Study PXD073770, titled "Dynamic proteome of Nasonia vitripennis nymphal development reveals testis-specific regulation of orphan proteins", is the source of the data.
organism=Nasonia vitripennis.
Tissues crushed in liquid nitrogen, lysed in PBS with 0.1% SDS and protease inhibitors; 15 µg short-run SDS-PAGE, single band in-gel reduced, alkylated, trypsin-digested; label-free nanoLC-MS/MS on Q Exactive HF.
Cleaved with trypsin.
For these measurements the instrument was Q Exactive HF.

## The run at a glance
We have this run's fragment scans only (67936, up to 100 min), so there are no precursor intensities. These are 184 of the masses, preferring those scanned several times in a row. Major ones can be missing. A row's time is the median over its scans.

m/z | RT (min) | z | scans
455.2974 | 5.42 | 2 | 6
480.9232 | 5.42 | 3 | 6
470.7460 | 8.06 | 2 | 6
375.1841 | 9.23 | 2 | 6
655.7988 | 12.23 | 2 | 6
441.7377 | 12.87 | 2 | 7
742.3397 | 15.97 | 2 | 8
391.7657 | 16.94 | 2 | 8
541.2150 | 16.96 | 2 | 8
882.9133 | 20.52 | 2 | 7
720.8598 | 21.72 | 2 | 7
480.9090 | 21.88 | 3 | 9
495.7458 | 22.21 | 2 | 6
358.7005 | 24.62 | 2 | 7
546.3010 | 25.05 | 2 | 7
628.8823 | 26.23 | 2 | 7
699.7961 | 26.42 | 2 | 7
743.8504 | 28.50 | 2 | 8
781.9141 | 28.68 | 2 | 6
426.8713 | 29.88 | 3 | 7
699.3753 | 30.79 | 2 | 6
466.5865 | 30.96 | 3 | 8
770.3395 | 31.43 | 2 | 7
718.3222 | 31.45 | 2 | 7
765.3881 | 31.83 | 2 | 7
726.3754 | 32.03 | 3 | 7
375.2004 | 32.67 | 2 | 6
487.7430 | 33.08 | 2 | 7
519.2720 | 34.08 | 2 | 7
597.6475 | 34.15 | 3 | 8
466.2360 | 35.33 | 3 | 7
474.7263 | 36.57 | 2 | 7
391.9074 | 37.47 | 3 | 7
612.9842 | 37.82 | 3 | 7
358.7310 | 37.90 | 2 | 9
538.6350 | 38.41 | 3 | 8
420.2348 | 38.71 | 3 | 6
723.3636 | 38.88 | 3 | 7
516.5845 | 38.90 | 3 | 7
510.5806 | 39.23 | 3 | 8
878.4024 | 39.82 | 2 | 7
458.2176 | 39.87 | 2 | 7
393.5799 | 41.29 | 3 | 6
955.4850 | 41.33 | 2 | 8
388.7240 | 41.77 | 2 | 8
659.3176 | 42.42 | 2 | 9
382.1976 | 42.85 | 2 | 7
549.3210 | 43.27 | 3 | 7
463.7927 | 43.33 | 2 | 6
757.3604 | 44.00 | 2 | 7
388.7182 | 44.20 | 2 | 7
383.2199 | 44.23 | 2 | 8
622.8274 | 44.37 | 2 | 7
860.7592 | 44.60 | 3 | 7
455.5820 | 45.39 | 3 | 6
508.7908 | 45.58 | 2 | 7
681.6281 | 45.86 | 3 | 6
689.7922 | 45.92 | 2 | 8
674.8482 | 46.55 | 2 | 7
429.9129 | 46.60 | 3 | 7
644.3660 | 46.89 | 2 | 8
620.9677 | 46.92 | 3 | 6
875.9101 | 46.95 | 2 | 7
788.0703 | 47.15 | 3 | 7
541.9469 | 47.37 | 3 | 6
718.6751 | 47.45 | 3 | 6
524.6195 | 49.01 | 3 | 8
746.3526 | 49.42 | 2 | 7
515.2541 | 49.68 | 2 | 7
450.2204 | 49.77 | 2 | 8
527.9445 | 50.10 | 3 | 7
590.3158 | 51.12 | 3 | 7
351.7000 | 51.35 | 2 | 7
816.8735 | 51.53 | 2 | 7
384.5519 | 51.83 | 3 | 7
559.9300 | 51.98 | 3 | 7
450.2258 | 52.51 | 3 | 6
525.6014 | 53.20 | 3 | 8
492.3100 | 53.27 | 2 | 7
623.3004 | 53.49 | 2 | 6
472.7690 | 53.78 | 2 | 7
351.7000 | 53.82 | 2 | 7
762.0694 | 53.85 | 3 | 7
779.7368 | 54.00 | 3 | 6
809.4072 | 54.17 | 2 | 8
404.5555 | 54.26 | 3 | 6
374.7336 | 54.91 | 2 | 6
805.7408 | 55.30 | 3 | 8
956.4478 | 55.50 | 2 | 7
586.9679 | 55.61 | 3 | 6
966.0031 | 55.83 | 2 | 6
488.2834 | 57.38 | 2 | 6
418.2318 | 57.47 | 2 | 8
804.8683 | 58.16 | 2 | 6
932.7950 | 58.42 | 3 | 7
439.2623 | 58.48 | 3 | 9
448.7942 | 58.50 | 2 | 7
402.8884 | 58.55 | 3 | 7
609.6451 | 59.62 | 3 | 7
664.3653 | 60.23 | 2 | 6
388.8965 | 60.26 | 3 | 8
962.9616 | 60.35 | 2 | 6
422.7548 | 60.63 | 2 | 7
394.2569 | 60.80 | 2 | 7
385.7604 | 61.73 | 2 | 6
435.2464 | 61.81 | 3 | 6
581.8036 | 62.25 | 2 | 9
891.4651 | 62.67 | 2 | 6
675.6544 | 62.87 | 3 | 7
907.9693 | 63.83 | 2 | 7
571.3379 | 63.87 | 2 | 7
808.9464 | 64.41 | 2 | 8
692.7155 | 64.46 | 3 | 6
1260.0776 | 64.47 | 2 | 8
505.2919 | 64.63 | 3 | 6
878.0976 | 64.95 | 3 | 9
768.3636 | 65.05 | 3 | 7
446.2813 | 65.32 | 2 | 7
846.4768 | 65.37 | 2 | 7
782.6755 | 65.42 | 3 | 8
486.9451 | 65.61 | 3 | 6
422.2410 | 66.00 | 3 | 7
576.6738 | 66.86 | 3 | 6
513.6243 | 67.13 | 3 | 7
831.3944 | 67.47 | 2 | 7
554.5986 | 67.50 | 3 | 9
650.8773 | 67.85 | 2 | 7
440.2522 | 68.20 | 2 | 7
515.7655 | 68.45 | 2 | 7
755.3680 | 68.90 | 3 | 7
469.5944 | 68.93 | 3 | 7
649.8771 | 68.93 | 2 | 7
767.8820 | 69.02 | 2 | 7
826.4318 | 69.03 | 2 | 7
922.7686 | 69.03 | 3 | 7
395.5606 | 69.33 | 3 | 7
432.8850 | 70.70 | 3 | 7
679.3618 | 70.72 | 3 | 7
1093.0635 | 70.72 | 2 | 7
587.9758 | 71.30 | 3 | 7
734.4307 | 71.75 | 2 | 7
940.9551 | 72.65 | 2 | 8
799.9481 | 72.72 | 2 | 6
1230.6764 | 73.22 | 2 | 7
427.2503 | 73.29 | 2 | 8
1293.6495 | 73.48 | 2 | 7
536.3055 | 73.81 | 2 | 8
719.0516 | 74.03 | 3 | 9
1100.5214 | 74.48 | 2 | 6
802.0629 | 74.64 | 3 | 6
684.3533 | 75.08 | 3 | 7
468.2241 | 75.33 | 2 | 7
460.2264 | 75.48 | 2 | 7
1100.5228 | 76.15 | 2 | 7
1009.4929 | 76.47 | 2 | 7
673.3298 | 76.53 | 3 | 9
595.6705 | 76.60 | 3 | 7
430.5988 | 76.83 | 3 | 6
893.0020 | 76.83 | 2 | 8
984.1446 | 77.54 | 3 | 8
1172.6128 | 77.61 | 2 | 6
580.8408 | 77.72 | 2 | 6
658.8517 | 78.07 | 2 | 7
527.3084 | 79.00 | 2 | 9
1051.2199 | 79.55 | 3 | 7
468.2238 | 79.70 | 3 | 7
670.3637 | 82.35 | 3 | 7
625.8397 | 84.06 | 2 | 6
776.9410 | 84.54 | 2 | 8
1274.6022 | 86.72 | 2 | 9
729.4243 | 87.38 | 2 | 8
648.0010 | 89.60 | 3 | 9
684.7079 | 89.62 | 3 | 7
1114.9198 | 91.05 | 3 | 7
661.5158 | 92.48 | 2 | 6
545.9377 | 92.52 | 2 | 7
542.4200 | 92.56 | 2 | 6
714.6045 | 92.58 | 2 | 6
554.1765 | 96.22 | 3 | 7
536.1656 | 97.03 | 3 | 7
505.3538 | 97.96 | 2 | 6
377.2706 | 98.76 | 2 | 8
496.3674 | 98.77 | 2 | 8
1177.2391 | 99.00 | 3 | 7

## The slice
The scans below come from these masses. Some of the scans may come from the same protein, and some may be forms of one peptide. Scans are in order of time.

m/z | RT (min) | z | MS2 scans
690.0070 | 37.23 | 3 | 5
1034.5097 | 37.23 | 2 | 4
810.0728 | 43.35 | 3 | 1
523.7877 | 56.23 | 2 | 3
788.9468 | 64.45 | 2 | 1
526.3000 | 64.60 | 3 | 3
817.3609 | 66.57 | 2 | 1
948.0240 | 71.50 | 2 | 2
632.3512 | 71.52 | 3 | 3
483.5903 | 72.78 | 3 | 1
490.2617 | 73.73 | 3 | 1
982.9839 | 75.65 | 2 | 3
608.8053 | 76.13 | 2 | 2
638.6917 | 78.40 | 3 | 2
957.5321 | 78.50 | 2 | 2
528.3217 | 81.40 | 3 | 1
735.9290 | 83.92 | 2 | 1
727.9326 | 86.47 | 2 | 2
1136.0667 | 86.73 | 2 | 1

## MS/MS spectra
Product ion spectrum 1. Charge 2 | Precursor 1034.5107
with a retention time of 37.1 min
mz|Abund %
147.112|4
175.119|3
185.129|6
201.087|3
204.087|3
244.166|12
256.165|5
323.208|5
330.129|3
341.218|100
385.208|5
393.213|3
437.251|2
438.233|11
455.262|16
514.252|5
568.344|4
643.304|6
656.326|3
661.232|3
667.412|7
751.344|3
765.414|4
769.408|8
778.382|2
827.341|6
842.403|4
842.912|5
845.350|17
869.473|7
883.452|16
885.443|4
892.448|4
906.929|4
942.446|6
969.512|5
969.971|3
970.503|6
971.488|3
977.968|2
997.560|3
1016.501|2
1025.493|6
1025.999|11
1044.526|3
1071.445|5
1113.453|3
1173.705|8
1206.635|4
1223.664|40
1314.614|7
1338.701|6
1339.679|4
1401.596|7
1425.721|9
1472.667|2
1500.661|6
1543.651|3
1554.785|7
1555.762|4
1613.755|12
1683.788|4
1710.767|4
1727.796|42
Ranked matches:
#1 LAAEEESDPEKSDVINPPK - 99%
Annotation:
| m/z | ion |
|---|---|
| 341.218 | y3+ |
| 1727.796 | b16+ |
| 1223.664 | y11+ |
| 845.350 | b8+ |
| 455.262 | y4+ |
| 1613.755 | b15+ |
| 244.166 | y2+ |
| 1025.999 | prec-NH3++ |
| 438.233 | y4-NH3+ |
| 1425.721 | y13+ |
| 1401.596 | b13+ |
| 869.473 | y8+ |
| 667.412 | y6+ |
| 1500.661 | b14+ |
| 1025.493 | prec-H2O++ |
| 942.446 | y17++ |
| 1338.701 | y12+ |
| 827.341 | b8-H2O+ |
| 185.129 | b2+ |
| 514.252 | b5+ |
| 842.912 | y15++ isotope |
| 323.208 | y3-H2O+ |
| 385.208 | b4+ |
| 1071.445 | b10+ |
| 256.165 | b3+ |
| 906.929 | y16++ |
| 1206.635 | y11-NH3+ |
| 568.344 | y5+ |
| 147.112 | y1+ |
| 765.414 | y7-NH3+ |
| 842.403 | y15++ |
| 1710.767 | b16-NH3+ |
| 1683.788 | y15+ |
| 656.326 | internal-PEKSDV |
| 330.129 | internal-AEE |
| 997.560 | y9+ |
| 201.087 | internal-AE |
| 1472.667 | a14+ |
| 977.968 | y18++ |
| 437.251 | y4-H2O+ |

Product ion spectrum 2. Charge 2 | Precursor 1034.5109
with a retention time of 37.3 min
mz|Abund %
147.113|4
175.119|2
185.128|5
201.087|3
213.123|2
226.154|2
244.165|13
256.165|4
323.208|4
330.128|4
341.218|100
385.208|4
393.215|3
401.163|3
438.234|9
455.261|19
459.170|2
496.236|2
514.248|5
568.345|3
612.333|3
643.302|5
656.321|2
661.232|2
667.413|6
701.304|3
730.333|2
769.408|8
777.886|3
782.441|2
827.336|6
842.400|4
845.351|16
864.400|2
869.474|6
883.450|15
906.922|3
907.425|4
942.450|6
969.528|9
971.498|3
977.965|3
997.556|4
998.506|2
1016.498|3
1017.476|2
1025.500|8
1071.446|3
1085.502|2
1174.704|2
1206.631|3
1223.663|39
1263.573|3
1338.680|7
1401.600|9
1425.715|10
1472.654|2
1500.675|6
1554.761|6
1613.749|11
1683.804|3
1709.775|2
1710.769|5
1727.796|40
Same precursor as scan 1 and at about the same time. The peaks in common include that scan's y11+, y12+, y13+, y15+, y15++, y16++, y17++ and y18++.
Ranked matches:
#1 LAAEEESDPEKSDVINPPK - 99%
Annotation:
| m/z | ion |
|---|---|
| 341.218 | y3+ |
| 1727.796 | b16+ |
| 1223.663 | y11+ |
| 455.261 | y4+ |
| 845.351 | b8+ |
| 244.165 | y2+ |
| 1613.749 | b15+ |
| 1425.715 | y13+ |
| 438.234 | y4-NH3+ |
| 1401.600 | b13+ |
| 1025.500 | prec-H2O++ |
| 1338.680 | y12+ |
| 1500.675 | b14+ |
| 869.474 | y8+ |
| 1554.761 | y14+ |
| 667.413 | y6+ |
| 942.450 | y17++ |
| 827.336 | b8-H2O+ |
| 514.248 | b5+ |
| 1710.769 | b16-NH3+ |
| 185.128 | b2+ |
| 385.208 | b4+ |
| 323.208 | y3-H2O+ |
| 256.165 | b3+ |
| 842.400 | y15++ |
| 997.556 | y9+ |
| 147.113 | y1+ |
| 907.425 | y16++ isotope |
| 330.128 | internal-AEE |
| 1206.631 | y11-NH3+ |
| 977.965 | y18++ |
| 1071.446 | b10+ |
| 201.087 | internal-AE |
| 777.886 | y14++ |
| 701.304 | b13++ |
| 568.345 | y5+ |
| 906.922 | y16++ |
| 1683.804 | y15+ |
| 612.333 | y11++ |
| 401.163 | internal-AAEE |
| 656.321 | internal-PEKSDV |
| 459.170 | internal-AEEE |
| 496.236 | b5-H2O+ |
| 1709.775 | b16-H2O+ |
| 226.154 | y2-H2O+ |
| 730.333 | b7+ |
| 864.400 | b16++ |
| 782.441 | y7+ |

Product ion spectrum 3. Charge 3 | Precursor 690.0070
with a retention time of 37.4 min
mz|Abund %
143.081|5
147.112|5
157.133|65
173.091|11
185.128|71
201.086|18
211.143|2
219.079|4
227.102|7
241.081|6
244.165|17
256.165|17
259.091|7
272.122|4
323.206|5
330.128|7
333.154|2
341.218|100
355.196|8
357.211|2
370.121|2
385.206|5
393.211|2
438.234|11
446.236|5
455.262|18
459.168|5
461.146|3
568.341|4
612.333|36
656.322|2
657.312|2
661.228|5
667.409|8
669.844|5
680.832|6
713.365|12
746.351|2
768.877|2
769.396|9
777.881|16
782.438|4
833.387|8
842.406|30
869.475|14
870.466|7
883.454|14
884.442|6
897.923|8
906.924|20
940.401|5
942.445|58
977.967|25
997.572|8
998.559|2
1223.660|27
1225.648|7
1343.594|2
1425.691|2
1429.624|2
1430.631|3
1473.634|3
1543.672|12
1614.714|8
Same neutral mass as scan 1, at another charge and at about the same time. Shared peaks include scan 1's y6+, y8+, y9+, y11+, y15++, y16++, y17++ and y18++.
Ranked matches:
#1 LAAEEESDPEKSDVINPPK - 99%
Annotation:
| m/z | ion |
|---|---|
| 341.218 | y3+ |
| 185.128 | b2+ |
| 157.133 | a2+ |
| 942.445 | y17++ |
| 612.333 | y11++ |
| 842.406 | y15++ |
| 1223.660 | y11+ |
| 977.967 | y18++ |
| 906.924 | y16++ |
| 455.262 | y4+ |
| 201.086 | internal-AE |
| 244.165 | y2+ |
| 256.165 | b3+ |
| 777.881 | y14++ |
| 869.475 | y8+ |
| 713.365 | y13++ |
| 438.234 | y4-NH3+ |
| 173.091 | internal-AE-CO |
| 355.196 | internal-PEK |
| 667.409 | y6+ |
| 997.572 | y9+ |
| 897.923 | y16-H2O++ |
| 833.387 | y15-H2O++ |
| 330.128 | internal-AEE |
| 259.091 | internal-EE |
| 227.102 | internal-PE |
| 241.081 | internal-EE-H2O |
| 323.206 | y3-H2O+ |
| 669.844 | y12++ |
| 143.081 | internal-AA |
| 147.112 | y1+ |
| 459.168 | internal-AEEE |
| 385.206 | b4+ |
| 568.341 | y5+ |
| 782.438 | y7+ |
| 272.122 | internal-AAE |
| 656.322 | internal-PEKSDV |
| 768.877 | y14-H2O++ |
| 357.211 | a4+ |

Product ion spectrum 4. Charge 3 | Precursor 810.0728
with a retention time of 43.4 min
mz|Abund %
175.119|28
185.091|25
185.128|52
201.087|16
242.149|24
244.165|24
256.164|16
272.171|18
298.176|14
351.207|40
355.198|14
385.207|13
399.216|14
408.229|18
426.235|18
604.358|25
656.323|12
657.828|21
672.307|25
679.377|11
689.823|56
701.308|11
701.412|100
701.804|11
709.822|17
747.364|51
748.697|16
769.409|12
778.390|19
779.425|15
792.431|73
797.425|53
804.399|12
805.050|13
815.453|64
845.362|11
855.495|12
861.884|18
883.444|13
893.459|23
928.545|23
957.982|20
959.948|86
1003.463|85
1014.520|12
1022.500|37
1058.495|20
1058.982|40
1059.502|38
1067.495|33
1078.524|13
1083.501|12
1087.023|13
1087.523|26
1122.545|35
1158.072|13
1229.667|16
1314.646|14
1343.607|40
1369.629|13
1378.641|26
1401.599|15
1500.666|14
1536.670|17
Against scan 2, the neutral mass is about 360.19 Da heavier. Shared peaks include that scan's b2+, b3+, b4+, b8+, b13+, b13++ and b14+. Moved by the same mass: that scan's y2+ to 604.358 (y5+ here), y3+ to 701.412 (y6+ here), y4+ to 815.453 (y7+ here), y5+ to 928.545 (y8+ here), y8+ to 1229.667 (y11+ here).
Ranked matches:
#1 LAAEEESDPEKSDVINPPKGFR - 99%
Annotation:
| m/z | ion |
|---|---|
| 701.412 | y6+ |
| 792.431 | y14++ |
| 815.453 | y7+ |
| 185.128 | b2+ |
| 351.207 | y6++ |
| 1022.500 | y18++ |
| 1122.545 | y20++ |
| 175.119 | y1+ |
| 1087.523 | y19++ isotope |
| 604.358 | y5+ |
| 928.545 | y8+ |
| 893.459 | y16++ |
| 957.982 | y17++ |
| 408.229 | y7++ |
| 256.164 | b3+ |
| 201.087 | internal-AE |
| 748.697 | y20+++ |
| 1229.667 | y11+ |
| 1401.599 | b13+ |
| 1500.666 | b14+ |
| 355.198 | internal-PEK |
| 1087.023 | y19++ |
| 385.207 | b4+ |
| 1158.072 | y21++ |
| 1078.524 | y19-NH3++ |
| 656.323 | internal-PEKSDV |
| 804.399 | prec-NH3+++ |
| 701.804 | b13++ isotope |
| 845.362 | b8+ |
| 701.308 | b13++ |
| 679.377 | y12++ |

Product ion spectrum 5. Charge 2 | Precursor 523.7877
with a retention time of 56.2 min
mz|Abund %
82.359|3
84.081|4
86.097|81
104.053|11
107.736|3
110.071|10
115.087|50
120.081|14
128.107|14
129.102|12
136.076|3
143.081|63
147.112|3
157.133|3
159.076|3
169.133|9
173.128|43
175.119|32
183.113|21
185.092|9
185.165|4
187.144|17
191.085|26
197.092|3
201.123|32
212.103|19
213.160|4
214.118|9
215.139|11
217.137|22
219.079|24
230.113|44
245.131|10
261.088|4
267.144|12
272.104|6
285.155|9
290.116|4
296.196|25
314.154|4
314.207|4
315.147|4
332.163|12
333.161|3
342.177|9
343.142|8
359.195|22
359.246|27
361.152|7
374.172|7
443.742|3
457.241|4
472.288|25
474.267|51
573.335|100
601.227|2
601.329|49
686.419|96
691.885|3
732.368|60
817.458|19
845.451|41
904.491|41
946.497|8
Ranked matches:
#1 AASMLVDAIR - 99%
Annotation:
| m/z | ion |
|---|---|
| 573.335 | y5+ |
| 686.419 | y6+ |
| 86.097 | imm. L/I |
| 143.081 | b2+ |
| 474.267 | y4+ |
| 115.087 | a2+ |
| 230.113 | b3+ |
| 904.491 | y8+ |
| 175.119 | y1+ |
| 191.085 | internal-SM-CO |
| 219.079 | internal-SM |
| 217.137 | internal-ML-CO |
| 212.103 | b3-H2O+ |
| 817.458 | y7+ |
| 332.163 | internal-SML |
| 104.053 | imm. M |
| 245.131 | internal-ML |
| 343.142 | b4-H2O+ |
| 361.152 | b4+ |
| 272.104 | internal-ASM-H2O |
| 185.165 | internal-LV-CO |
| 314.154 | internal-SML-H2O |
| 290.116 | internal-ASM |
| 213.160 | internal-LV |
| 457.241 | y4-NH3+ |
| 333.161 | a4+ |
| 159.076 | internal-AS |
| 443.742 | y8-H2O++ |

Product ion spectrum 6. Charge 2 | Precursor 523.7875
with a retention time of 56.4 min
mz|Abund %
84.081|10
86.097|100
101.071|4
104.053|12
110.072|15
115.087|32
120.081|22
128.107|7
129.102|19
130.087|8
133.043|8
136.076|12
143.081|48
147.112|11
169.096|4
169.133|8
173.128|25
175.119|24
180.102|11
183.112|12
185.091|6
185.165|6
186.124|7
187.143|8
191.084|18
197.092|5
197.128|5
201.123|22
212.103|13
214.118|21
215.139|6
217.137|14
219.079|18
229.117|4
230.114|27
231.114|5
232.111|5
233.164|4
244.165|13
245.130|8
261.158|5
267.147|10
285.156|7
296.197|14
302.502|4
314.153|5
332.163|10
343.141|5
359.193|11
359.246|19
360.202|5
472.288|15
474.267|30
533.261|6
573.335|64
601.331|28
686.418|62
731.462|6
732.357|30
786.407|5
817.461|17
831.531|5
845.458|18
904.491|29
The same precursor as scan 5 and at about the same time. Shared peaks include that scan's b2+, b3+, y1+, y4+, y5+, y6+, y7+ and y8+.
Ranked matches:
#1 AASMLVDAIR - 99%
Annotation:
| m/z | ion |
|---|---|
| 86.097 | imm. L/I |
| 573.335 | y5+ |
| 686.418 | y6+ |
| 143.081 | b2+ |
| 115.087 | a2+ |
| 474.267 | y4+ |
| 904.491 | y8+ |
| 230.114 | b3+ |
| 175.119 | y1+ |
| 191.084 | internal-SM-CO |
| 219.079 | internal-SM |
| 817.461 | y7+ |
| 217.137 | internal-ML-CO |
| 212.103 | b3-H2O+ |
| 104.053 | imm. M |
| 332.163 | internal-SML |
| 245.130 | internal-ML |
| 314.153 | internal-SML-H2O |
| 343.141 | b4-H2O+ |

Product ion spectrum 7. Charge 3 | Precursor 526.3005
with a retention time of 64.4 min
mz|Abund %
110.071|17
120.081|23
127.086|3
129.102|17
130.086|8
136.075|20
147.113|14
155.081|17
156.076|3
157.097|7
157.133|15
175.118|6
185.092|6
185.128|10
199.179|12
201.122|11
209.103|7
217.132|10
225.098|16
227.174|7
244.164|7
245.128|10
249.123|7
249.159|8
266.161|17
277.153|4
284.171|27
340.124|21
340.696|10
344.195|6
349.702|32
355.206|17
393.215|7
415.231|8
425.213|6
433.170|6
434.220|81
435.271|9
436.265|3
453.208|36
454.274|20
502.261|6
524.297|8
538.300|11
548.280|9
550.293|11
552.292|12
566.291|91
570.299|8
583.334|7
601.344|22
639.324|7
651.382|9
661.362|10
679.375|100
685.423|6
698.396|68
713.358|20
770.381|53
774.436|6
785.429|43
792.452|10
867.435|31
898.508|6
Ranked matches:
#1 SHDLLLISPFVAHK - 99%
Annotation:
| m/z | ion |
|---|---|
| 679.375 | b6+ |
| 566.291 | b5+ |
| 698.396 | y6+ |
| 785.429 | y7+ |
| 453.208 | b4+ |
| 349.702 | y6++ |
| 284.171 | y2+ |
| 120.081 | imm. F |
| 601.344 | y5+ |
| 340.124 | b3+ |
| 454.274 | y4+ |
| 129.102 | y1-H2O+ |
| 266.161 | y2-H2O+ |
| 110.071 | imm. H |
| 355.206 | y3+ |
| 225.098 | b2+ |
| 147.113 | y1+ |
| 552.292 | internal-PFVAH |
| 199.179 | internal-LL-CO |
| 538.300 | a5+ |
| 201.122 | internal-IS |
| 217.132 | internal-PF-CO |
| 245.128 | internal-PF |
| 792.452 | b7+ |
| 661.362 | b6-H2O+ |
| 548.280 | b5-H2O+ |
| 651.382 | a6+ |
| 130.086 | y1-NH3+ |
| 415.231 | internal-PFVA |
| 227.174 | internal-LL |
| 393.215 | y7++ |
| 157.097 | internal-SP-CO |
| 209.103 | internal-AH |
| 344.195 | internal-PFV |
| 898.508 | y8+ |
| 425.213 | a4+ |
| 185.092 | internal-SP |
| 436.265 | y4-H2O+ |
Probable co-eluting peptide: LAPGYDIFR, 2+, precursor 526.28. Ions: y1+ 175.118, b2+ 185.128, y3+ 435.271, b5+ 502.261, y4+ 550.293, y5+ 713.358, y6+ 770.381, y7+ 867.435

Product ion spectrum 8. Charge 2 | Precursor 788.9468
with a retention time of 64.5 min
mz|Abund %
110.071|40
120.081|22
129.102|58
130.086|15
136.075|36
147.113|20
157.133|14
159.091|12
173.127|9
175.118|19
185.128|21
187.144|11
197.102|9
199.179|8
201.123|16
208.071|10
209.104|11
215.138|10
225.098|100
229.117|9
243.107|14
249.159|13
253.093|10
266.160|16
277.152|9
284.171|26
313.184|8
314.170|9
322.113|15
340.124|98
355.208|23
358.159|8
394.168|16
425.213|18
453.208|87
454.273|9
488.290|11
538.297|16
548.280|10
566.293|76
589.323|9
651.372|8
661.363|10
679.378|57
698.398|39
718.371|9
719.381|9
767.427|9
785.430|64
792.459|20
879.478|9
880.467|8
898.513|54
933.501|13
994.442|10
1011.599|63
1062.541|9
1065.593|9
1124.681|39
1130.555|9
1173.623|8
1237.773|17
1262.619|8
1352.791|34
The same neutral mass as scan 7, in a different charge state and at about the same time. Shared peaks include that scan's b7+, y1+, y2+, y3+, y4+, y6+, y7+ and y8+.
Ranked matches:
#1 SHDLLLISPFVAHK - 99%
Annotation:
| m/z | ion |
|---|---|
| 225.098 | b2+ |
| 340.124 | b3+ |
| 453.208 | b4+ |
| 566.293 | b5+ |
| 785.430 | y7+ |
| 1011.599 | y9+ |
| 129.102 | y1-H2O+ |
| 679.378 | b6+ |
| 898.513 | y8+ |
| 110.071 | imm. H |
| 698.398 | y6+ |
| 1124.681 | y10+ |
| 1352.791 | y12+ |
| 284.171 | y2+ |
| 355.208 | y3+ |
| 120.081 | imm. F |
| 792.459 | b7+ |
| 147.113 | y1+ |
| 425.213 | a4+ |
| 1237.773 | y11+ |
| 266.160 | y2-H2O+ |
| 538.297 | a5+ |
| 201.123 | internal-IS |
| 322.113 | b3-H2O+ |
| 130.086 | y1-NH3+ |
| 209.104 | internal-AH |
| 661.363 | b6-H2O+ |
| 548.280 | b5-H2O+ |
| 253.093 | internal-HD |
| 197.102 | a2+ |
| 229.117 | internal-DL |
| 454.273 | y4+ |
| 173.127 | internal-IS-CO |

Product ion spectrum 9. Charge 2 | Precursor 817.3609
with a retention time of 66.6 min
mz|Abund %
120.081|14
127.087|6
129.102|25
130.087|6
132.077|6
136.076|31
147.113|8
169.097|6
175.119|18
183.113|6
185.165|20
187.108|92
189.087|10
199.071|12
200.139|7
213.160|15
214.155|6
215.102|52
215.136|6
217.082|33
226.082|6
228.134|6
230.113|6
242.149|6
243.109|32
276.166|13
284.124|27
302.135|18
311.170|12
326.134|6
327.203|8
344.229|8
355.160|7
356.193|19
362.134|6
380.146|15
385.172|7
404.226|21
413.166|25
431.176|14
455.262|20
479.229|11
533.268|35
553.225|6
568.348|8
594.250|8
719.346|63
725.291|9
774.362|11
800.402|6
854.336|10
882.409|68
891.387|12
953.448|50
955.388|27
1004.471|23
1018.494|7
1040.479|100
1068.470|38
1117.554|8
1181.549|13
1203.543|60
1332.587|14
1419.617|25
Ranked matches:
#1 DVSEYSAYWEQTR - 99%
Annotation:
| m/z | ion |
|---|---|
| 1040.479 | y8+ |
| 187.108 | a2+ |
| 882.409 | y6+ |
| 719.346 | y5+ |
| 1203.543 | y9+ |
| 215.102 | b2+ |
| 953.448 | y7+ |
| 533.268 | y4+ |
| 217.082 | internal-SE |
| 136.076 | imm. Y |
| 284.124 | b3-H2O+ |
| 413.166 | b4-H2O+ |
| 1419.617 | y11+ |
| 404.226 | y3+ |
| 175.119 | y1+ |
| 302.135 | b3+ |
| 380.146 | internal-SEY |
| 431.176 | b4+ |
| 1332.587 | y10+ |
| 276.166 | y2+ |
| 199.071 | internal-SE-H2O |
| 189.087 | internal-SE-CO |
| 362.134 | internal-SEY-H2O |
| 230.113 | internal-QT |

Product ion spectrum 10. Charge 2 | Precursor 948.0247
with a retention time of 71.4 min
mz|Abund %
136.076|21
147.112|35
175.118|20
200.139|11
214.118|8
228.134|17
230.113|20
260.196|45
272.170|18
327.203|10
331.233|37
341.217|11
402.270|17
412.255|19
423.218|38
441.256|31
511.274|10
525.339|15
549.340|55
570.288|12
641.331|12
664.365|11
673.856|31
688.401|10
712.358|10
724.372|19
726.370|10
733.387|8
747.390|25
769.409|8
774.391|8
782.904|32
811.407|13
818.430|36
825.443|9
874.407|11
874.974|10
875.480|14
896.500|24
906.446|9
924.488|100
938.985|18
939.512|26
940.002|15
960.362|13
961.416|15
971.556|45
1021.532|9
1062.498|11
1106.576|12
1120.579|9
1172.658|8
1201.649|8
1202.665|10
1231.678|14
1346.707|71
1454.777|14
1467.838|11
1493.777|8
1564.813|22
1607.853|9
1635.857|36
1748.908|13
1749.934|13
Ranked matches:
#1 INGRPGESLPPLDFAALK - 99%
Annotation:
| m/z | ion |
|---|---|
| 924.488 | b9+ |
| 1346.707 | b13+ |
| 549.340 | y5+ |
| 260.196 | y2+ |
| 971.556 | y9+ |
| 331.233 | y3+ |
| 818.430 | b16++ |
| 1635.857 | b16+ |
| 147.112 | y1+ |
| 782.904 | b15++ |
| 441.256 | b4+ |
| 673.856 | b13++ |
| 939.512 | prec-NH3++ |
| 747.390 | b14++ |
| 896.500 | a9+ |
| 1564.813 | b15+ |
| 724.372 | b7+ |
| 228.134 | b2+ |
| 402.270 | y4+ |
| 1231.678 | b12+ |
| 875.480 | b17++ isotope |
| 1454.777 | y14+ |
| 811.407 | b8+ |
| 641.331 | internal-PPLDFA |
| 570.288 | internal-PPLDF |
| 200.139 | a2+ |
| 664.365 | y6+ |
| 511.274 | b10++ |
| 874.974 | b17++ |
| 1607.853 | a16+ |
| 1021.532 | b10+ |
| 825.443 | y16-H2O++ |
| 1493.777 | b14+ |
| 774.391 | b15-NH3++ |

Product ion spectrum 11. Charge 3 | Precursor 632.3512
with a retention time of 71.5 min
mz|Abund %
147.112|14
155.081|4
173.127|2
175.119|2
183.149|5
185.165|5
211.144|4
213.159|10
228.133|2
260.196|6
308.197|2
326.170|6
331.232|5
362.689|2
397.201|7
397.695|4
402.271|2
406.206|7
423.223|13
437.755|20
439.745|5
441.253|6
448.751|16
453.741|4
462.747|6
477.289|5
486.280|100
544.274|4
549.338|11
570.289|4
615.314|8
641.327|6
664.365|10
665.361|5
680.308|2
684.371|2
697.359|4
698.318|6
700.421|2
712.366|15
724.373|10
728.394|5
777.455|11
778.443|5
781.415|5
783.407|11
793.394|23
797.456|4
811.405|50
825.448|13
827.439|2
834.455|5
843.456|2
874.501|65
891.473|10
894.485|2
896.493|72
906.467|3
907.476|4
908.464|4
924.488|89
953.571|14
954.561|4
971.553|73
The same neutral mass as scan 10, in a different charge state and at about the same time. Shared peaks include scan 10's b9+, y1+, y2+, y3+, y4+, y5+, y6+ and y9+.
Ranked matches:
#1 INGRPGESLPPLDFAALK - 99%
Annotation:
| m/z | ion |
|---|---|
| 486.280 | y9++ |
| 924.488 | b9+ |
| 971.553 | y9+ |
| 896.493 | a9+ |
| 874.501 | y8+ |
| 811.405 | b8+ |
| 793.394 | b8-H2O+ |
| 437.755 | y8++ |
| 147.112 | y1+ |
| 423.223 | internal-PPLD |
| 825.448 | y16-H2O++ |
| 777.455 | y7+ |
| 549.338 | y5+ |
| 783.407 | a8+ |
| 664.365 | y6+ |
| 724.373 | b7+ |
| 891.473 | y17++ |
| 615.314 | internal-PLDFAA |
| 397.201 | b8-H2O++ |
| 406.206 | b8++ |
| 260.196 | y2+ |
| 326.170 | internal-PLD |
| 441.253 | b4+ |
| 462.747 | b9++ |
| 641.327 | internal-PPLDFA |
| 183.149 | internal-LP-CO |
| 834.455 | y16++ |
| 331.232 | y3+ |
| 397.695 | b8-NH3++ |
| 544.274 | internal-PLDFA |
| 211.144 | internal-LP |
| 570.289 | internal-PPLDF |
| 155.081 | internal-PG |
| 453.741 | b9-H2O++ |
| 402.271 | y4+ |
| 228.133 | b2+ |
| 308.197 | internal-LPP |
| 362.689 | b7++ |

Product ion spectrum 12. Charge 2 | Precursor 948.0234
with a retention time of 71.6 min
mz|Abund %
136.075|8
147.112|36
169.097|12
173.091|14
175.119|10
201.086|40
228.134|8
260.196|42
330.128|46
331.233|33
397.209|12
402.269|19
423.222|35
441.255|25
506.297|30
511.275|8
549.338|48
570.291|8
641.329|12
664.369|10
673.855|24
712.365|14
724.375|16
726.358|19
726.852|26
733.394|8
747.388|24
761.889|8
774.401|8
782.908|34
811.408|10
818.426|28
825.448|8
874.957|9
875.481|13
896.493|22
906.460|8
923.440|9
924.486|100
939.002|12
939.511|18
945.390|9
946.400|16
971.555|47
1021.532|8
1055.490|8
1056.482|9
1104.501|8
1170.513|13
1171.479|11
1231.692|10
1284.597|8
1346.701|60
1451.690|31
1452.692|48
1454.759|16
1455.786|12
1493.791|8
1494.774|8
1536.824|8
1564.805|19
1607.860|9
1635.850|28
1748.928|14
Same neutral mass as scan 11, at another charge and at about the same time. Recurring here: scan 11's b9+, y1+, y2+, y3+, y4+, y5+, y6+ and y9+.
Ranked matches:
#1 INGRPGESLPPLDFAALK - 99%
Annotation:
| m/z | ion |
|---|---|
| 924.486 | b9+ |
| 1346.701 | b13+ |
| 549.338 | y5+ |
| 971.555 | y9+ |
| 260.196 | y2+ |
| 147.112 | y1+ |
| 423.222 | internal-PPLD |
| 782.908 | b15++ |
| 331.233 | y3+ |
| 1635.850 | b16+ |
| 818.426 | b16++ |
| 441.255 | b4+ |
| 673.855 | b13++ |
| 747.388 | b14++ |
| 896.493 | a9+ |
| 402.269 | y4+ |
| 1564.805 | b15+ |
| 939.511 | prec-NH3++ |
| 724.375 | b7+ |
| 1748.928 | b17+ |
| 641.329 | internal-PPLDFA |
| 811.408 | b8+ |
| 664.369 | y6+ |
| 1607.860 | a16+ |
| 774.401 | b15-NH3++ |
| 570.291 | internal-PPLDF |
| 1021.532 | b10+ |
| 511.275 | b10++ |
| 228.134 | b2+ |
| 825.448 | y16-H2O++ |

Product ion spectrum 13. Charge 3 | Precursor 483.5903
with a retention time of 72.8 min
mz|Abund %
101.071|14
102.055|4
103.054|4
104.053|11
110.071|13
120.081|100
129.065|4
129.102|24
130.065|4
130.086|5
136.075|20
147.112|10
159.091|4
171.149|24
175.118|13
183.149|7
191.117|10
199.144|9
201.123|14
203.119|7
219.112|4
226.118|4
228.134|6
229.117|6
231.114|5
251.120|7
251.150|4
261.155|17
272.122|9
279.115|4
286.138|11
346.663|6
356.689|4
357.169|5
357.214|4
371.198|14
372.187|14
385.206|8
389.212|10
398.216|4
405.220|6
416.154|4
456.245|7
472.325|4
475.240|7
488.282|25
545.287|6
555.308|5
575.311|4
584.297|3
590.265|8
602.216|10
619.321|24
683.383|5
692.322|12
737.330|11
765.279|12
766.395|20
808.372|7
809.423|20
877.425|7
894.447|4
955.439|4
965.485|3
Ranked matches:
#1 VVGDLAQFMVQNK - 99%
Annotation:
| m/z | ion |
|---|---|
| 120.081 | imm. F |
| 488.282 | y4+ |
| 171.149 | a2+ |
| 619.321 | y5+ |
| 129.102 | y1-H2O+ |
| 766.395 | y6+ |
| 261.155 | y2+ |
| 371.198 | b4+ |
| 201.123 | internal-DL-CO |
| 372.187 | y3-NH3+ |
| 101.071 | imm. Q |
| 286.138 | internal-GDL |
| 104.053 | imm. M |
| 389.212 | y3+ |
| 147.112 | y1+ |
| 199.144 | b2+ |
| 272.122 | internal-VGD |
| 385.206 | internal-VGDL |
| 203.119 | internal-MV-CO |
| 251.120 | internal-FM-CO |
| 877.425 | y7-NH3+ |
| 228.134 | internal-VQ |
| 229.117 | internal-DL |
| 555.308 | b6+ |
| 130.086 | y1-NH3+ |
| 231.114 | internal-MV |
| 279.115 | internal-FM |
| 894.447 | y7+ |
| 965.485 | y8+ |

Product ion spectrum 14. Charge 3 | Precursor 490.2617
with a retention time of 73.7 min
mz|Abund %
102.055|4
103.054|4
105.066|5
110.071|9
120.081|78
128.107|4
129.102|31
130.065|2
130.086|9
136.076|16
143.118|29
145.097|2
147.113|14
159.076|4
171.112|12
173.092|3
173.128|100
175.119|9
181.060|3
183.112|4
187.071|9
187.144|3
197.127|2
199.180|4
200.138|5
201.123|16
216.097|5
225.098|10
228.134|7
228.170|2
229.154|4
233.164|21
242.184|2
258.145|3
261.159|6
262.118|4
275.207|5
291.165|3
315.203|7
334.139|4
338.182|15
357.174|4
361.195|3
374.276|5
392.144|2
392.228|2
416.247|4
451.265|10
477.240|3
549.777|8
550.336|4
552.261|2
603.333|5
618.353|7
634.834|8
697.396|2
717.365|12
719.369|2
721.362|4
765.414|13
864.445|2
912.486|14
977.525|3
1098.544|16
Ranked matches:
#1 SLGLGEFFEDVKK - 99%
Annotation:
| m/z | ion |
|---|---|
| 173.128 | a2+ |
| 120.081 | imm. F |
| 129.102 | y1-H2O+ |
| 143.118 | internal-LG-CO |
| 201.123 | b2+ |
| 1098.544 | y9+ |
| 147.113 | y1+ |
| 912.486 | y7+ |
| 765.414 | y6+ |
| 171.112 | internal-LG |
| 130.086 | y1-NH3+ |
| 187.071 | internal-GE |
| 549.777 | y9++ |
| 634.834 | y11++ |
| 228.134 | internal-GLG |
| 374.276 | y3+ |
| 275.207 | y2+ |
| 357.174 | internal-GLGE |
| 159.076 | internal-GE-CO |
| 102.055 | imm. E |
| 183.112 | b2-H2O+ |
| 334.139 | internal-GEF |
| 258.145 | b3+ |
| 392.144 | internal-FED |
| 228.170 | internal-VK |

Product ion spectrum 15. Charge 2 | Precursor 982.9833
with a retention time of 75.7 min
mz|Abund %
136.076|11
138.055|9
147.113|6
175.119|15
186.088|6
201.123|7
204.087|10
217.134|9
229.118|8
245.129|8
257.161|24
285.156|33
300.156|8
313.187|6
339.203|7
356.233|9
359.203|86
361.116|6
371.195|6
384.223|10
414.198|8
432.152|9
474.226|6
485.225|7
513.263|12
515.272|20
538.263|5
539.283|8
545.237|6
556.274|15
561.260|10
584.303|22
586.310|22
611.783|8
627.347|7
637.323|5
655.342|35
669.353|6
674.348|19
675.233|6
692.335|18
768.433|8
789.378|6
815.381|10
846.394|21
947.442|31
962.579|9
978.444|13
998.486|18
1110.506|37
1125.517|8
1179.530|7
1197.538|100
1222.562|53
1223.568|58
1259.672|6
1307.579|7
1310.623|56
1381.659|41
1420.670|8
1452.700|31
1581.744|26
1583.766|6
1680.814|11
Ranked matches:
#1 AGGVVEAAISYTGDISDPSR - 99%
Annotation:
| m/z | ion |
|---|---|
| 1197.538 | y11+ |
| 359.203 | y3+ |
| 1310.623 | y12+ |
| 1381.659 | y13+ |
| 1110.506 | y10+ |
| 655.342 | b8+ |
| 285.156 | b4+ |
| 1452.700 | y14+ |
| 947.442 | y9+ |
| 1581.744 | y15+ |
| 257.161 | a4+ |
| 584.303 | b7+ |
| 846.394 | y8+ |
| 674.348 | y6+ |
| 175.119 | y1+ |
| 513.263 | b6+ |
| 1680.814 | y16+ |
| 136.076 | imm. Y |
| 384.223 | b5+ |
| 561.260 | y5+ |
| 229.118 | internal-VE |
| 300.156 | internal-VEA |
| 768.433 | b9+ |
| 1179.530 | y11-H2O+ |
| 627.347 | a8+ |
| 201.123 | internal-IS |
| 371.195 | internal-VEAA |
| 789.378 | y7+ |
| 186.088 | b3+ |
| 313.187 | internal-GGVV |
| 474.226 | y4+ |
| 637.323 | b8-H2O+ |

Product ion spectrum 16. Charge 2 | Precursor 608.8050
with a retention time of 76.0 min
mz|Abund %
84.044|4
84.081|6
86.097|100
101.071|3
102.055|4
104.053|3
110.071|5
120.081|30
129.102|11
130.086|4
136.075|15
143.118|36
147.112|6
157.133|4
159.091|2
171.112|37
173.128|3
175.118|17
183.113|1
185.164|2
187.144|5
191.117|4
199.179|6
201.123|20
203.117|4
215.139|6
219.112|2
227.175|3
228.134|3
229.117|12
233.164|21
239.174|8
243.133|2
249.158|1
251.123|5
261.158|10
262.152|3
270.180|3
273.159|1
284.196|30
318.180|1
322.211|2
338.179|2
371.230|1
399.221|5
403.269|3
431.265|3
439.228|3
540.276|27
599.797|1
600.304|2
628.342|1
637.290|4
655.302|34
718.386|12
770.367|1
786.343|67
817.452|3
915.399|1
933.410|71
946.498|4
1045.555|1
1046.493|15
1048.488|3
Ranked matches:
#1 GLLFMDTTYR - 99%
Annotation:
| m/z | ion |
|---|---|
| 86.097 | imm. L/I |
| 933.410 | y7+ |
| 786.343 | y6+ |
| 171.112 | b2+ |
| 143.118 | a2+ |
| 655.302 | y5+ |
| 120.081 | imm. F |
| 284.196 | b3+ |
| 540.276 | y4+ |
| 233.164 | internal-LF-CO |
| 175.118 | y1+ |
| 136.075 | imm. Y |
| 1046.493 | y8+ |
| 261.158 | internal-LF |
| 199.179 | internal-LL-CO |
| 637.290 | y5-H2O+ |
| 227.175 | internal-LL |
| 439.228 | y3+ |
| 104.053 | imm. M |
| 403.269 | a4+ |
| 431.265 | b4+ |
| 600.304 | prec-H2O++ isotope |
| 338.179 | y2+ |
| 599.797 | prec-H2O++ |
| 915.399 | y7-H2O+ |

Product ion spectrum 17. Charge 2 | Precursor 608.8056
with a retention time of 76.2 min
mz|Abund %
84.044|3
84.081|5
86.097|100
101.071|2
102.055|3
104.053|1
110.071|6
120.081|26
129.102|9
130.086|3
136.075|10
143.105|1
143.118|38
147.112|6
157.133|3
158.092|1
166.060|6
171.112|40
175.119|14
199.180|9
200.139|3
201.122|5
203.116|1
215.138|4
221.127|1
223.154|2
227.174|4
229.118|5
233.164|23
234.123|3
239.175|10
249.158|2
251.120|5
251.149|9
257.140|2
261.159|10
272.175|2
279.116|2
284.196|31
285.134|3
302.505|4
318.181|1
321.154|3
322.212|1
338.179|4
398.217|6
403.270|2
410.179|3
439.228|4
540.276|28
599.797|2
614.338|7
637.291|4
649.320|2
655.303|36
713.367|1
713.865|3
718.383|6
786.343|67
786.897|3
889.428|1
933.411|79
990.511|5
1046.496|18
The same precursor as scan 16 and at about the same time. Recurring here: scan 16's y1+, y2+, y3+, y4+, y5+, y6+, y7+ and y8+.
Ranked matches:
#1 GLLFMDTTYR - 99%
Annotation:
| m/z | ion |
|---|---|
| 86.097 | imm. L/I |
| 933.411 | y7+ |
| 786.343 | y6+ |
| 171.112 | b2+ |
| 143.118 | a2+ |
| 655.303 | y5+ |
| 284.196 | b3+ |
| 540.276 | y4+ |
| 120.081 | imm. F |
| 233.164 | internal-LF-CO |
| 1046.496 | y8+ |
| 175.119 | y1+ |
| 261.159 | internal-LF |
| 136.075 | imm. Y |
| 199.180 | internal-LL-CO |
| 251.120 | internal-FM-CO |
| 439.228 | y3+ |
| 227.174 | internal-LL |
| 637.291 | y5-H2O+ |
| 338.179 | y2+ |
| 321.154 | y2-NH3+ |
| 279.116 | internal-FM |
| 599.797 | prec-H2O++ |
| 104.053 | imm. M |
| 158.092 | y1-NH3+ |

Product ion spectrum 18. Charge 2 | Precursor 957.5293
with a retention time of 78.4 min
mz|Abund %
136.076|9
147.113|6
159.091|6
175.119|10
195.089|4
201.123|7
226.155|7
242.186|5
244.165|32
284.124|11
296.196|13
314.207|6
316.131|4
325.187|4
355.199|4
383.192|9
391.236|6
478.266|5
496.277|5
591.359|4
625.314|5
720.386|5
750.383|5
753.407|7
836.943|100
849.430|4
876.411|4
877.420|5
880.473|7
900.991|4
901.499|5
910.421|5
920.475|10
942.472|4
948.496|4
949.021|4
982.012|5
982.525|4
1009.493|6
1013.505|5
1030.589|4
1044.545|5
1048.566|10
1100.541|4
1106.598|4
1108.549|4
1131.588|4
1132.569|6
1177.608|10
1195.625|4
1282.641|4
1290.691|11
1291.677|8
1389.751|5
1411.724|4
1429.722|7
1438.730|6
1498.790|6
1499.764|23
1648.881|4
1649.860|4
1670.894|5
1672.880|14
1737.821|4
Ranked matches:
#1 LKPADVLEKAEELSFPK - 99%
Annotation:
| m/z | ion |
|---|---|
| 836.943 | y15++ |
| 244.165 | y2+ |
| 1672.880 | y15+ |
| 1290.691 | y11+ |
| 284.124 | internal-PAD |
| 1048.566 | y9+ |
| 920.475 | y8+ |
| 1177.608 | y10+ |
| 383.192 | internal-PADV |
| 226.155 | y2-H2O+ |
| 753.407 | b14-H2O++ |
| 201.123 | internal-LS |
| 391.236 | y3+ |
| 147.113 | y1+ |
| 242.186 | b2+ |
| 720.386 | y6+ |
| 496.277 | internal-PADVL |
| 901.499 | y16++ isotope |
| 1670.894 | b15+ |
| 1389.751 | y12+ |
| 478.266 | y4+ |
| 625.314 | internal-PADVLE |
| 849.430 | y7+ |
| 900.991 | y16++ |
| 949.021 | prec-NH3++ |

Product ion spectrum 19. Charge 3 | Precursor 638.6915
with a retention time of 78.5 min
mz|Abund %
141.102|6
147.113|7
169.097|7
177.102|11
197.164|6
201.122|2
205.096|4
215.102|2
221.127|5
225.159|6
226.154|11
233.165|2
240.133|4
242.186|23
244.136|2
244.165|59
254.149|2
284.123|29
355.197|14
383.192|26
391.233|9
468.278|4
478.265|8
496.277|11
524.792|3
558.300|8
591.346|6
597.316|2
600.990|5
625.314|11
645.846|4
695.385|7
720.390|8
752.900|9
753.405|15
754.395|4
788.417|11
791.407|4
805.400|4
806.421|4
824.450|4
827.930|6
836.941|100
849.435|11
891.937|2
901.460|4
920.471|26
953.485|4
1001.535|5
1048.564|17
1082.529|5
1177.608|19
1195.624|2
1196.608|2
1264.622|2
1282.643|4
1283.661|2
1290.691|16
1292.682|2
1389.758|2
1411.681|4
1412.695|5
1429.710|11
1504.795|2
The same neutral mass as scan 18, in a different charge state and at about the same time. Shared peaks include that scan's y6+, y7+, y8+, y9+, y10+, y11+, y12+ and y15++.
Ranked matches:
#1 LKPADVLEKAEELSFPK - 99%
Annotation:
| m/z | ion |
|---|---|
| 836.941 | y15++ |
| 244.165 | y2+ |
| 284.123 | internal-PAD |
| 920.471 | y8+ |
| 383.192 | internal-PADV |
| 242.186 | b2+ |
| 1177.608 | y10+ |
| 1048.564 | y9+ |
| 1290.691 | y11+ |
| 753.405 | b14-H2O++ |
| 849.435 | y7+ |
| 496.277 | internal-PADVL |
| 625.314 | internal-PADVLE |
| 226.154 | y2-H2O+ |
| 788.417 | y14++ |
| 752.900 | y13++ |
| 391.233 | y3+ |
| 558.300 | y15+++ |
| 720.390 | y6+ |
| 478.265 | y4+ |
| 147.113 | y1+ |
| 169.097 | internal-PA |
| 695.385 | y12++ |
| 591.346 | y5+ |
| 827.930 | y15-H2O++ |
| 141.102 | internal-PA-CO |
| 225.159 | b2-NH3+ |
| 645.846 | y11++ |
| 524.792 | y9++ |
| 254.149 | b5-H2O++ |
| 215.102 | internal-DV |
| 201.122 | internal-LS |
| 1504.795 | y13+ |
| 1389.758 | y12+ |

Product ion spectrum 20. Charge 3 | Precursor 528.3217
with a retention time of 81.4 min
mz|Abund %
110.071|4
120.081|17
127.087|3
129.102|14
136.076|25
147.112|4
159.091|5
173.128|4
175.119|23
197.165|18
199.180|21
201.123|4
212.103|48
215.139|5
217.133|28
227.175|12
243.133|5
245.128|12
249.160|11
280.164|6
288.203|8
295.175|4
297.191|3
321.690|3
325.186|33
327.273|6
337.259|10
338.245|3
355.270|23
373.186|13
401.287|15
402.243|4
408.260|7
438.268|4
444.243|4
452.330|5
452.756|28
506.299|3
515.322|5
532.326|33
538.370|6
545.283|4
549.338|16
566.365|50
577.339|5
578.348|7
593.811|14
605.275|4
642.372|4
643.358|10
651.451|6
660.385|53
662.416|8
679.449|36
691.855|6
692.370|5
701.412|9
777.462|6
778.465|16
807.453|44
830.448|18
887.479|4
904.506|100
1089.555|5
Ranked matches:
#1 KIIPNIPFQMLLR - 99%
Annotation:
| m/z | ion |
|---|---|
| 904.506 | y7+ |
| 660.385 | y5+ |
| 566.365 | b5+ |
| 212.103 | internal-PN |
| 807.453 | y6+ |
| 679.449 | b6+ |
| 325.186 | internal-IPN |
| 532.326 | y4+ |
| 217.133 | internal-PF-CO |
| 452.756 | y7++ |
| 175.119 | y1+ |
| 355.270 | b3+ |
| 199.180 | internal-II-CO |
| 120.081 | imm. F |
| 549.338 | b5-NH3+ |
| 401.287 | y3+ |
| 373.186 | internal-PFQ |
| 245.128 | internal-PF |
| 227.175 | internal-II |
| 643.358 | y5-NH3+ |
| 337.259 | b3-H2O+ |
| 662.416 | b6-NH3+ |
| 288.203 | y2+ |
| 651.451 | a6+ |
| 327.273 | a3+ |
| 538.370 | a5+ |
| 444.243 | y7-NH3++ |
| 438.268 | internal-IIPN |
| 887.479 | y7-NH3+ |
| 338.245 | b3-NH3+ |

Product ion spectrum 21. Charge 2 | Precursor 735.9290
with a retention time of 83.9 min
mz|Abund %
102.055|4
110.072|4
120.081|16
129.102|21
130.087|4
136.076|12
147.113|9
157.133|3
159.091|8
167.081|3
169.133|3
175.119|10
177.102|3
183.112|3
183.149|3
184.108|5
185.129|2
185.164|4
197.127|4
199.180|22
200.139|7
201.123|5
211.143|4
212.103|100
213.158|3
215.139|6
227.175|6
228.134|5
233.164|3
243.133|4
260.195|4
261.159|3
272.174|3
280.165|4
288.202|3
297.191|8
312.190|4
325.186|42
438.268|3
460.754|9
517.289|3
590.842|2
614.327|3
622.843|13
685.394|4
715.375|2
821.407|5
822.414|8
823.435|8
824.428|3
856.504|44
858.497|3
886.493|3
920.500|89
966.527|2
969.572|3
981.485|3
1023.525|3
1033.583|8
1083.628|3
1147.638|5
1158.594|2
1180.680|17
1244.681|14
Ranked matches:
#1 IIPNIPFQM(ox)LLR - 99%
Annotation:
| m/z | ion |
|---|---|
| 920.500 | y7+ |
| 856.504 | y7-CH4SO+ |
| 325.186 | internal-IPN |
| 199.180 | a2+ |
| 1180.680 | y10-CH4SO+ |
| 120.081 | imm. F |
| 1244.681 | y10+ |
| 622.843 | y10++ |
| 175.119 | y1+ |
| 460.754 | y7++ |
| 1033.583 | y8+ |
| 227.175 | b2+ |
| 1147.638 | y9+ |
| 438.268 | b4+ |
| 517.289 | y8++ |
| 288.202 | y2+ |
| 614.327 | y10-NH3++ |
| 1083.628 | y9-CH4SO+ |
| 590.842 | y10-CH4SO++ |

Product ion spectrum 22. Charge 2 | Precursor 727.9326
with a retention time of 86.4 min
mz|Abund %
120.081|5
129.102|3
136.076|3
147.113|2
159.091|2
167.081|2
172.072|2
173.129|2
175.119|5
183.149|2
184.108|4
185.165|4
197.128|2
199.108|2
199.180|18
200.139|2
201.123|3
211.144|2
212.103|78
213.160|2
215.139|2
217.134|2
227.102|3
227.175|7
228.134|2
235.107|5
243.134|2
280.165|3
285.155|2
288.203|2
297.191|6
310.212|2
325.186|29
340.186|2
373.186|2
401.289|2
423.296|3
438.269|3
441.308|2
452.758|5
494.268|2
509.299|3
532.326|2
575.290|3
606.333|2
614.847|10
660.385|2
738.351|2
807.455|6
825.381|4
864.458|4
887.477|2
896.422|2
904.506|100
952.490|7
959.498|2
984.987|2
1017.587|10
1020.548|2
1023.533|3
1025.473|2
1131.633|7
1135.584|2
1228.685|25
Relative to scan 21, this peptide measures about 15.99 Da lighter. Recurring here: that scan's b2+, b4+, y1+ and y2+. Shifted by that mass, divided by the ion's charge: scan 21's y7+ to 904.506, y7++ to 452.758, y8+ to 1017.587, y8++ to 509.299, y9+ to 1131.633.
Ranked matches:
#1 IIPNIPFQMLLR - 99%
Annotation:
| m/z | ion |
|---|---|
| 904.506 | y7+ |
| 212.103 | internal-PN |
| 325.186 | internal-IPN |
| 1228.685 | y10+ |
| 199.180 | a2+ |
| 1017.587 | y8+ |
| 614.847 | y10++ |
| 227.175 | b2+ |
| 1131.633 | y9+ |
| 807.455 | y6+ |
| 175.119 | y1+ |
| 452.758 | y7++ |
| 120.081 | imm. F |
| 184.108 | internal-PN-CO |
| 509.299 | y8++ |
| 438.269 | b4+ |
| 532.326 | y4+ |
| 660.385 | y5+ |
| 606.333 | y10-NH3++ |
| 887.477 | y7-NH3+ |
| 200.139 | internal-NI-CO |
| 373.186 | internal-PFQ |
| 288.203 | y2+ |
| 211.144 | internal-IP |
| 228.134 | internal-NI |
| 183.149 | internal-IP-CO |
| 401.289 | y3+ |
Probable co-eluting peptide: STGVALAVATGLLEASYANTGGR, 3+, precursor 727.05. Ions: y6+ 575.290, y7+ 738.351, y8+ 825.381, y9+ 896.422

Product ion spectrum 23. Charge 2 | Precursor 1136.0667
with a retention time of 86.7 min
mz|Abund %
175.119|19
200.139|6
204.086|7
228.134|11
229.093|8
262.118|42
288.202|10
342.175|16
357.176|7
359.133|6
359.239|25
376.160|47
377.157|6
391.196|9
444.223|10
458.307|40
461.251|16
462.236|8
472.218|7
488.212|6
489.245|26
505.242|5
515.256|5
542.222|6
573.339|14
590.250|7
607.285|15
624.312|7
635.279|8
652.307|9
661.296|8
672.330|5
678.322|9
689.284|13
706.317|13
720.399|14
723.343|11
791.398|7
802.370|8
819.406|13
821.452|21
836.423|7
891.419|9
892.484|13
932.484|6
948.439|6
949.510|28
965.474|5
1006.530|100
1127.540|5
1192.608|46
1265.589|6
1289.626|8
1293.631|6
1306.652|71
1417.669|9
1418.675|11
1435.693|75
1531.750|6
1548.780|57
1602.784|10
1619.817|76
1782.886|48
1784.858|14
Ranked matches:
#1 FNNLYALENWGGATFDVALR - 99%
Annotation:
| m/z | ion |
|---|---|
| 1006.530 | y10+ |
| 1619.817 | y15+ |
| 1435.693 | y13+ |
| 1306.652 | y12+ |
| 1548.780 | y14+ |
| 1782.886 | y16+ |
| 376.160 | b3+ |
| 1192.608 | y11+ |
| 262.118 | b2+ |
| 458.307 | y4+ |
| 949.510 | y9+ |
| 489.245 | b4+ |
| 359.239 | y3+ |
| 821.452 | y7+ |
| 175.119 | y1+ |
| 461.251 | a4+ |
| 342.175 | internal-NNL |
| 573.339 | y5+ |
| 720.399 | y6+ |
| 819.406 | b7-NH3+ |
| 892.484 | y8+ |
| 706.317 | b6-NH3+ |
| 723.343 | b6+ |
| 1418.675 | y13-NH3+ |
| 228.134 | internal-NL |
| 288.202 | y2+ |
| 1602.784 | y15-NH3+ |
| 1417.669 | y13-H2O+ |
| 391.196 | internal-NLY |
| 652.307 | b5+ |
| 229.093 | internal-NN |
| 462.236 | internal-NLYA |
| 635.279 | b5-NH3+ |
| 1289.626 | y12-NH3+ |
| 836.423 | b7+ |
| 624.312 | a5+ |
| 472.218 | b4-NH3+ |
| 357.176 | internal-LEN |
| 200.139 | internal-NL-CO |
| 1265.589 | b10+ |
| 359.133 | b3-NH3+ |
| 948.439 | b8-NH3+ |
| 932.484 | y9-NH3+ |
| 1531.750 | y14-NH3+ |
| 1127.540 | prec-NH3++ |
| 505.242 | internal-NNLY |
| 965.474 | b8+ |

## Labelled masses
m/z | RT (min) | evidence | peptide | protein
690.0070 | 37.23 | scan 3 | LAAEEESDPEKSDVINPPK | Pyruvate carboxylase (A0A7M7TEM9)
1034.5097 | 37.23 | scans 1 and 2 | LAAEEESDPEKSDVINPPK | Pyruvate carboxylase (A0A7M7TEM9)
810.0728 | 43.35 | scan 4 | LAAEEESDPEKSDVINPPKGFR | Pyruvate carboxylase (A0A7M7TEM9)
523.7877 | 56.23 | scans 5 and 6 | AASMLVDAIR | Pyruvate carboxylase (A0A7M7TEM9)
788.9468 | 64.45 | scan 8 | SHDLLLISPFVAHK | Pyruvate carboxylase (A0A7M7TEM9)
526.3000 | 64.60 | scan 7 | SHDLLLISPFVAHK | Pyruvate carboxylase (A0A7M7TEM9)
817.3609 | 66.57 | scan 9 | DVSEYSAYWEQTR | Pyruvate carboxylase (A0A7M7TEM9)
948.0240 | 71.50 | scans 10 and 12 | INGRPGESLPPLDFAALK | Pyruvate carboxylase (A0A7M7TEM9)
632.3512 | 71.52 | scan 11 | INGRPGESLPPLDFAALK | Pyruvate carboxylase (A0A7M7TEM9)
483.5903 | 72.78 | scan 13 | VVGDLAQFMVQNK | Pyruvate carboxylase (A0A7M7TEM9)
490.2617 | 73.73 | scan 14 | SLGLGEFFEDVKK | Pyruvate carboxylase (A0A7M7TEM9)
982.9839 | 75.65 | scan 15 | AGGVVEAAISYTGDISDPSR | Pyruvate carboxylase (A0A7M7TEM9)
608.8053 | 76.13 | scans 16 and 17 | GLLFMDTTYR | Pyruvate carboxylase (A0A7M7TEM9)
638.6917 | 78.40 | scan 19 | LKPADVLEKAEELSFPK | Pyruvate carboxylase (A0A7M7TEM9)
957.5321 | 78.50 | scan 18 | LKPADVLEKAEELSFPK | Pyruvate carboxylase (A0A7M7TEM9)
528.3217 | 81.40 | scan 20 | KIIPNIPFQMLLR | Pyruvate carboxylase (A0A7M7TEM9)
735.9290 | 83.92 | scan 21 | IIPNIPFQM(ox)LLR | Pyruvate carboxylase (A0A7M7TEM9)
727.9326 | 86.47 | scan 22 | IIPNIPFQMLLR | Pyruvate carboxylase (A0A7M7TEM9)
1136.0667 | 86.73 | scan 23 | FNNLYALENWGGATFDVALR | Pyruvate carboxylase (A0A7M7TEM9)

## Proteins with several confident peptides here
- Scans 1, 2, 3, 4, 5, 6, 7, 8, 9, 10, 11, 12, 13, 14, 15, 16, 17, 18, 19, 20, 21, 22 and 23: 14 peptides of Pyruvate carboxylase (100115516, A0A7M7TEM9). These scans cover residues 539-560, 580-589, 602-635, 650-662, 714-733, 769-778, 848-860, 898-910, 931-960 and 992-1009 of its 1196 residues.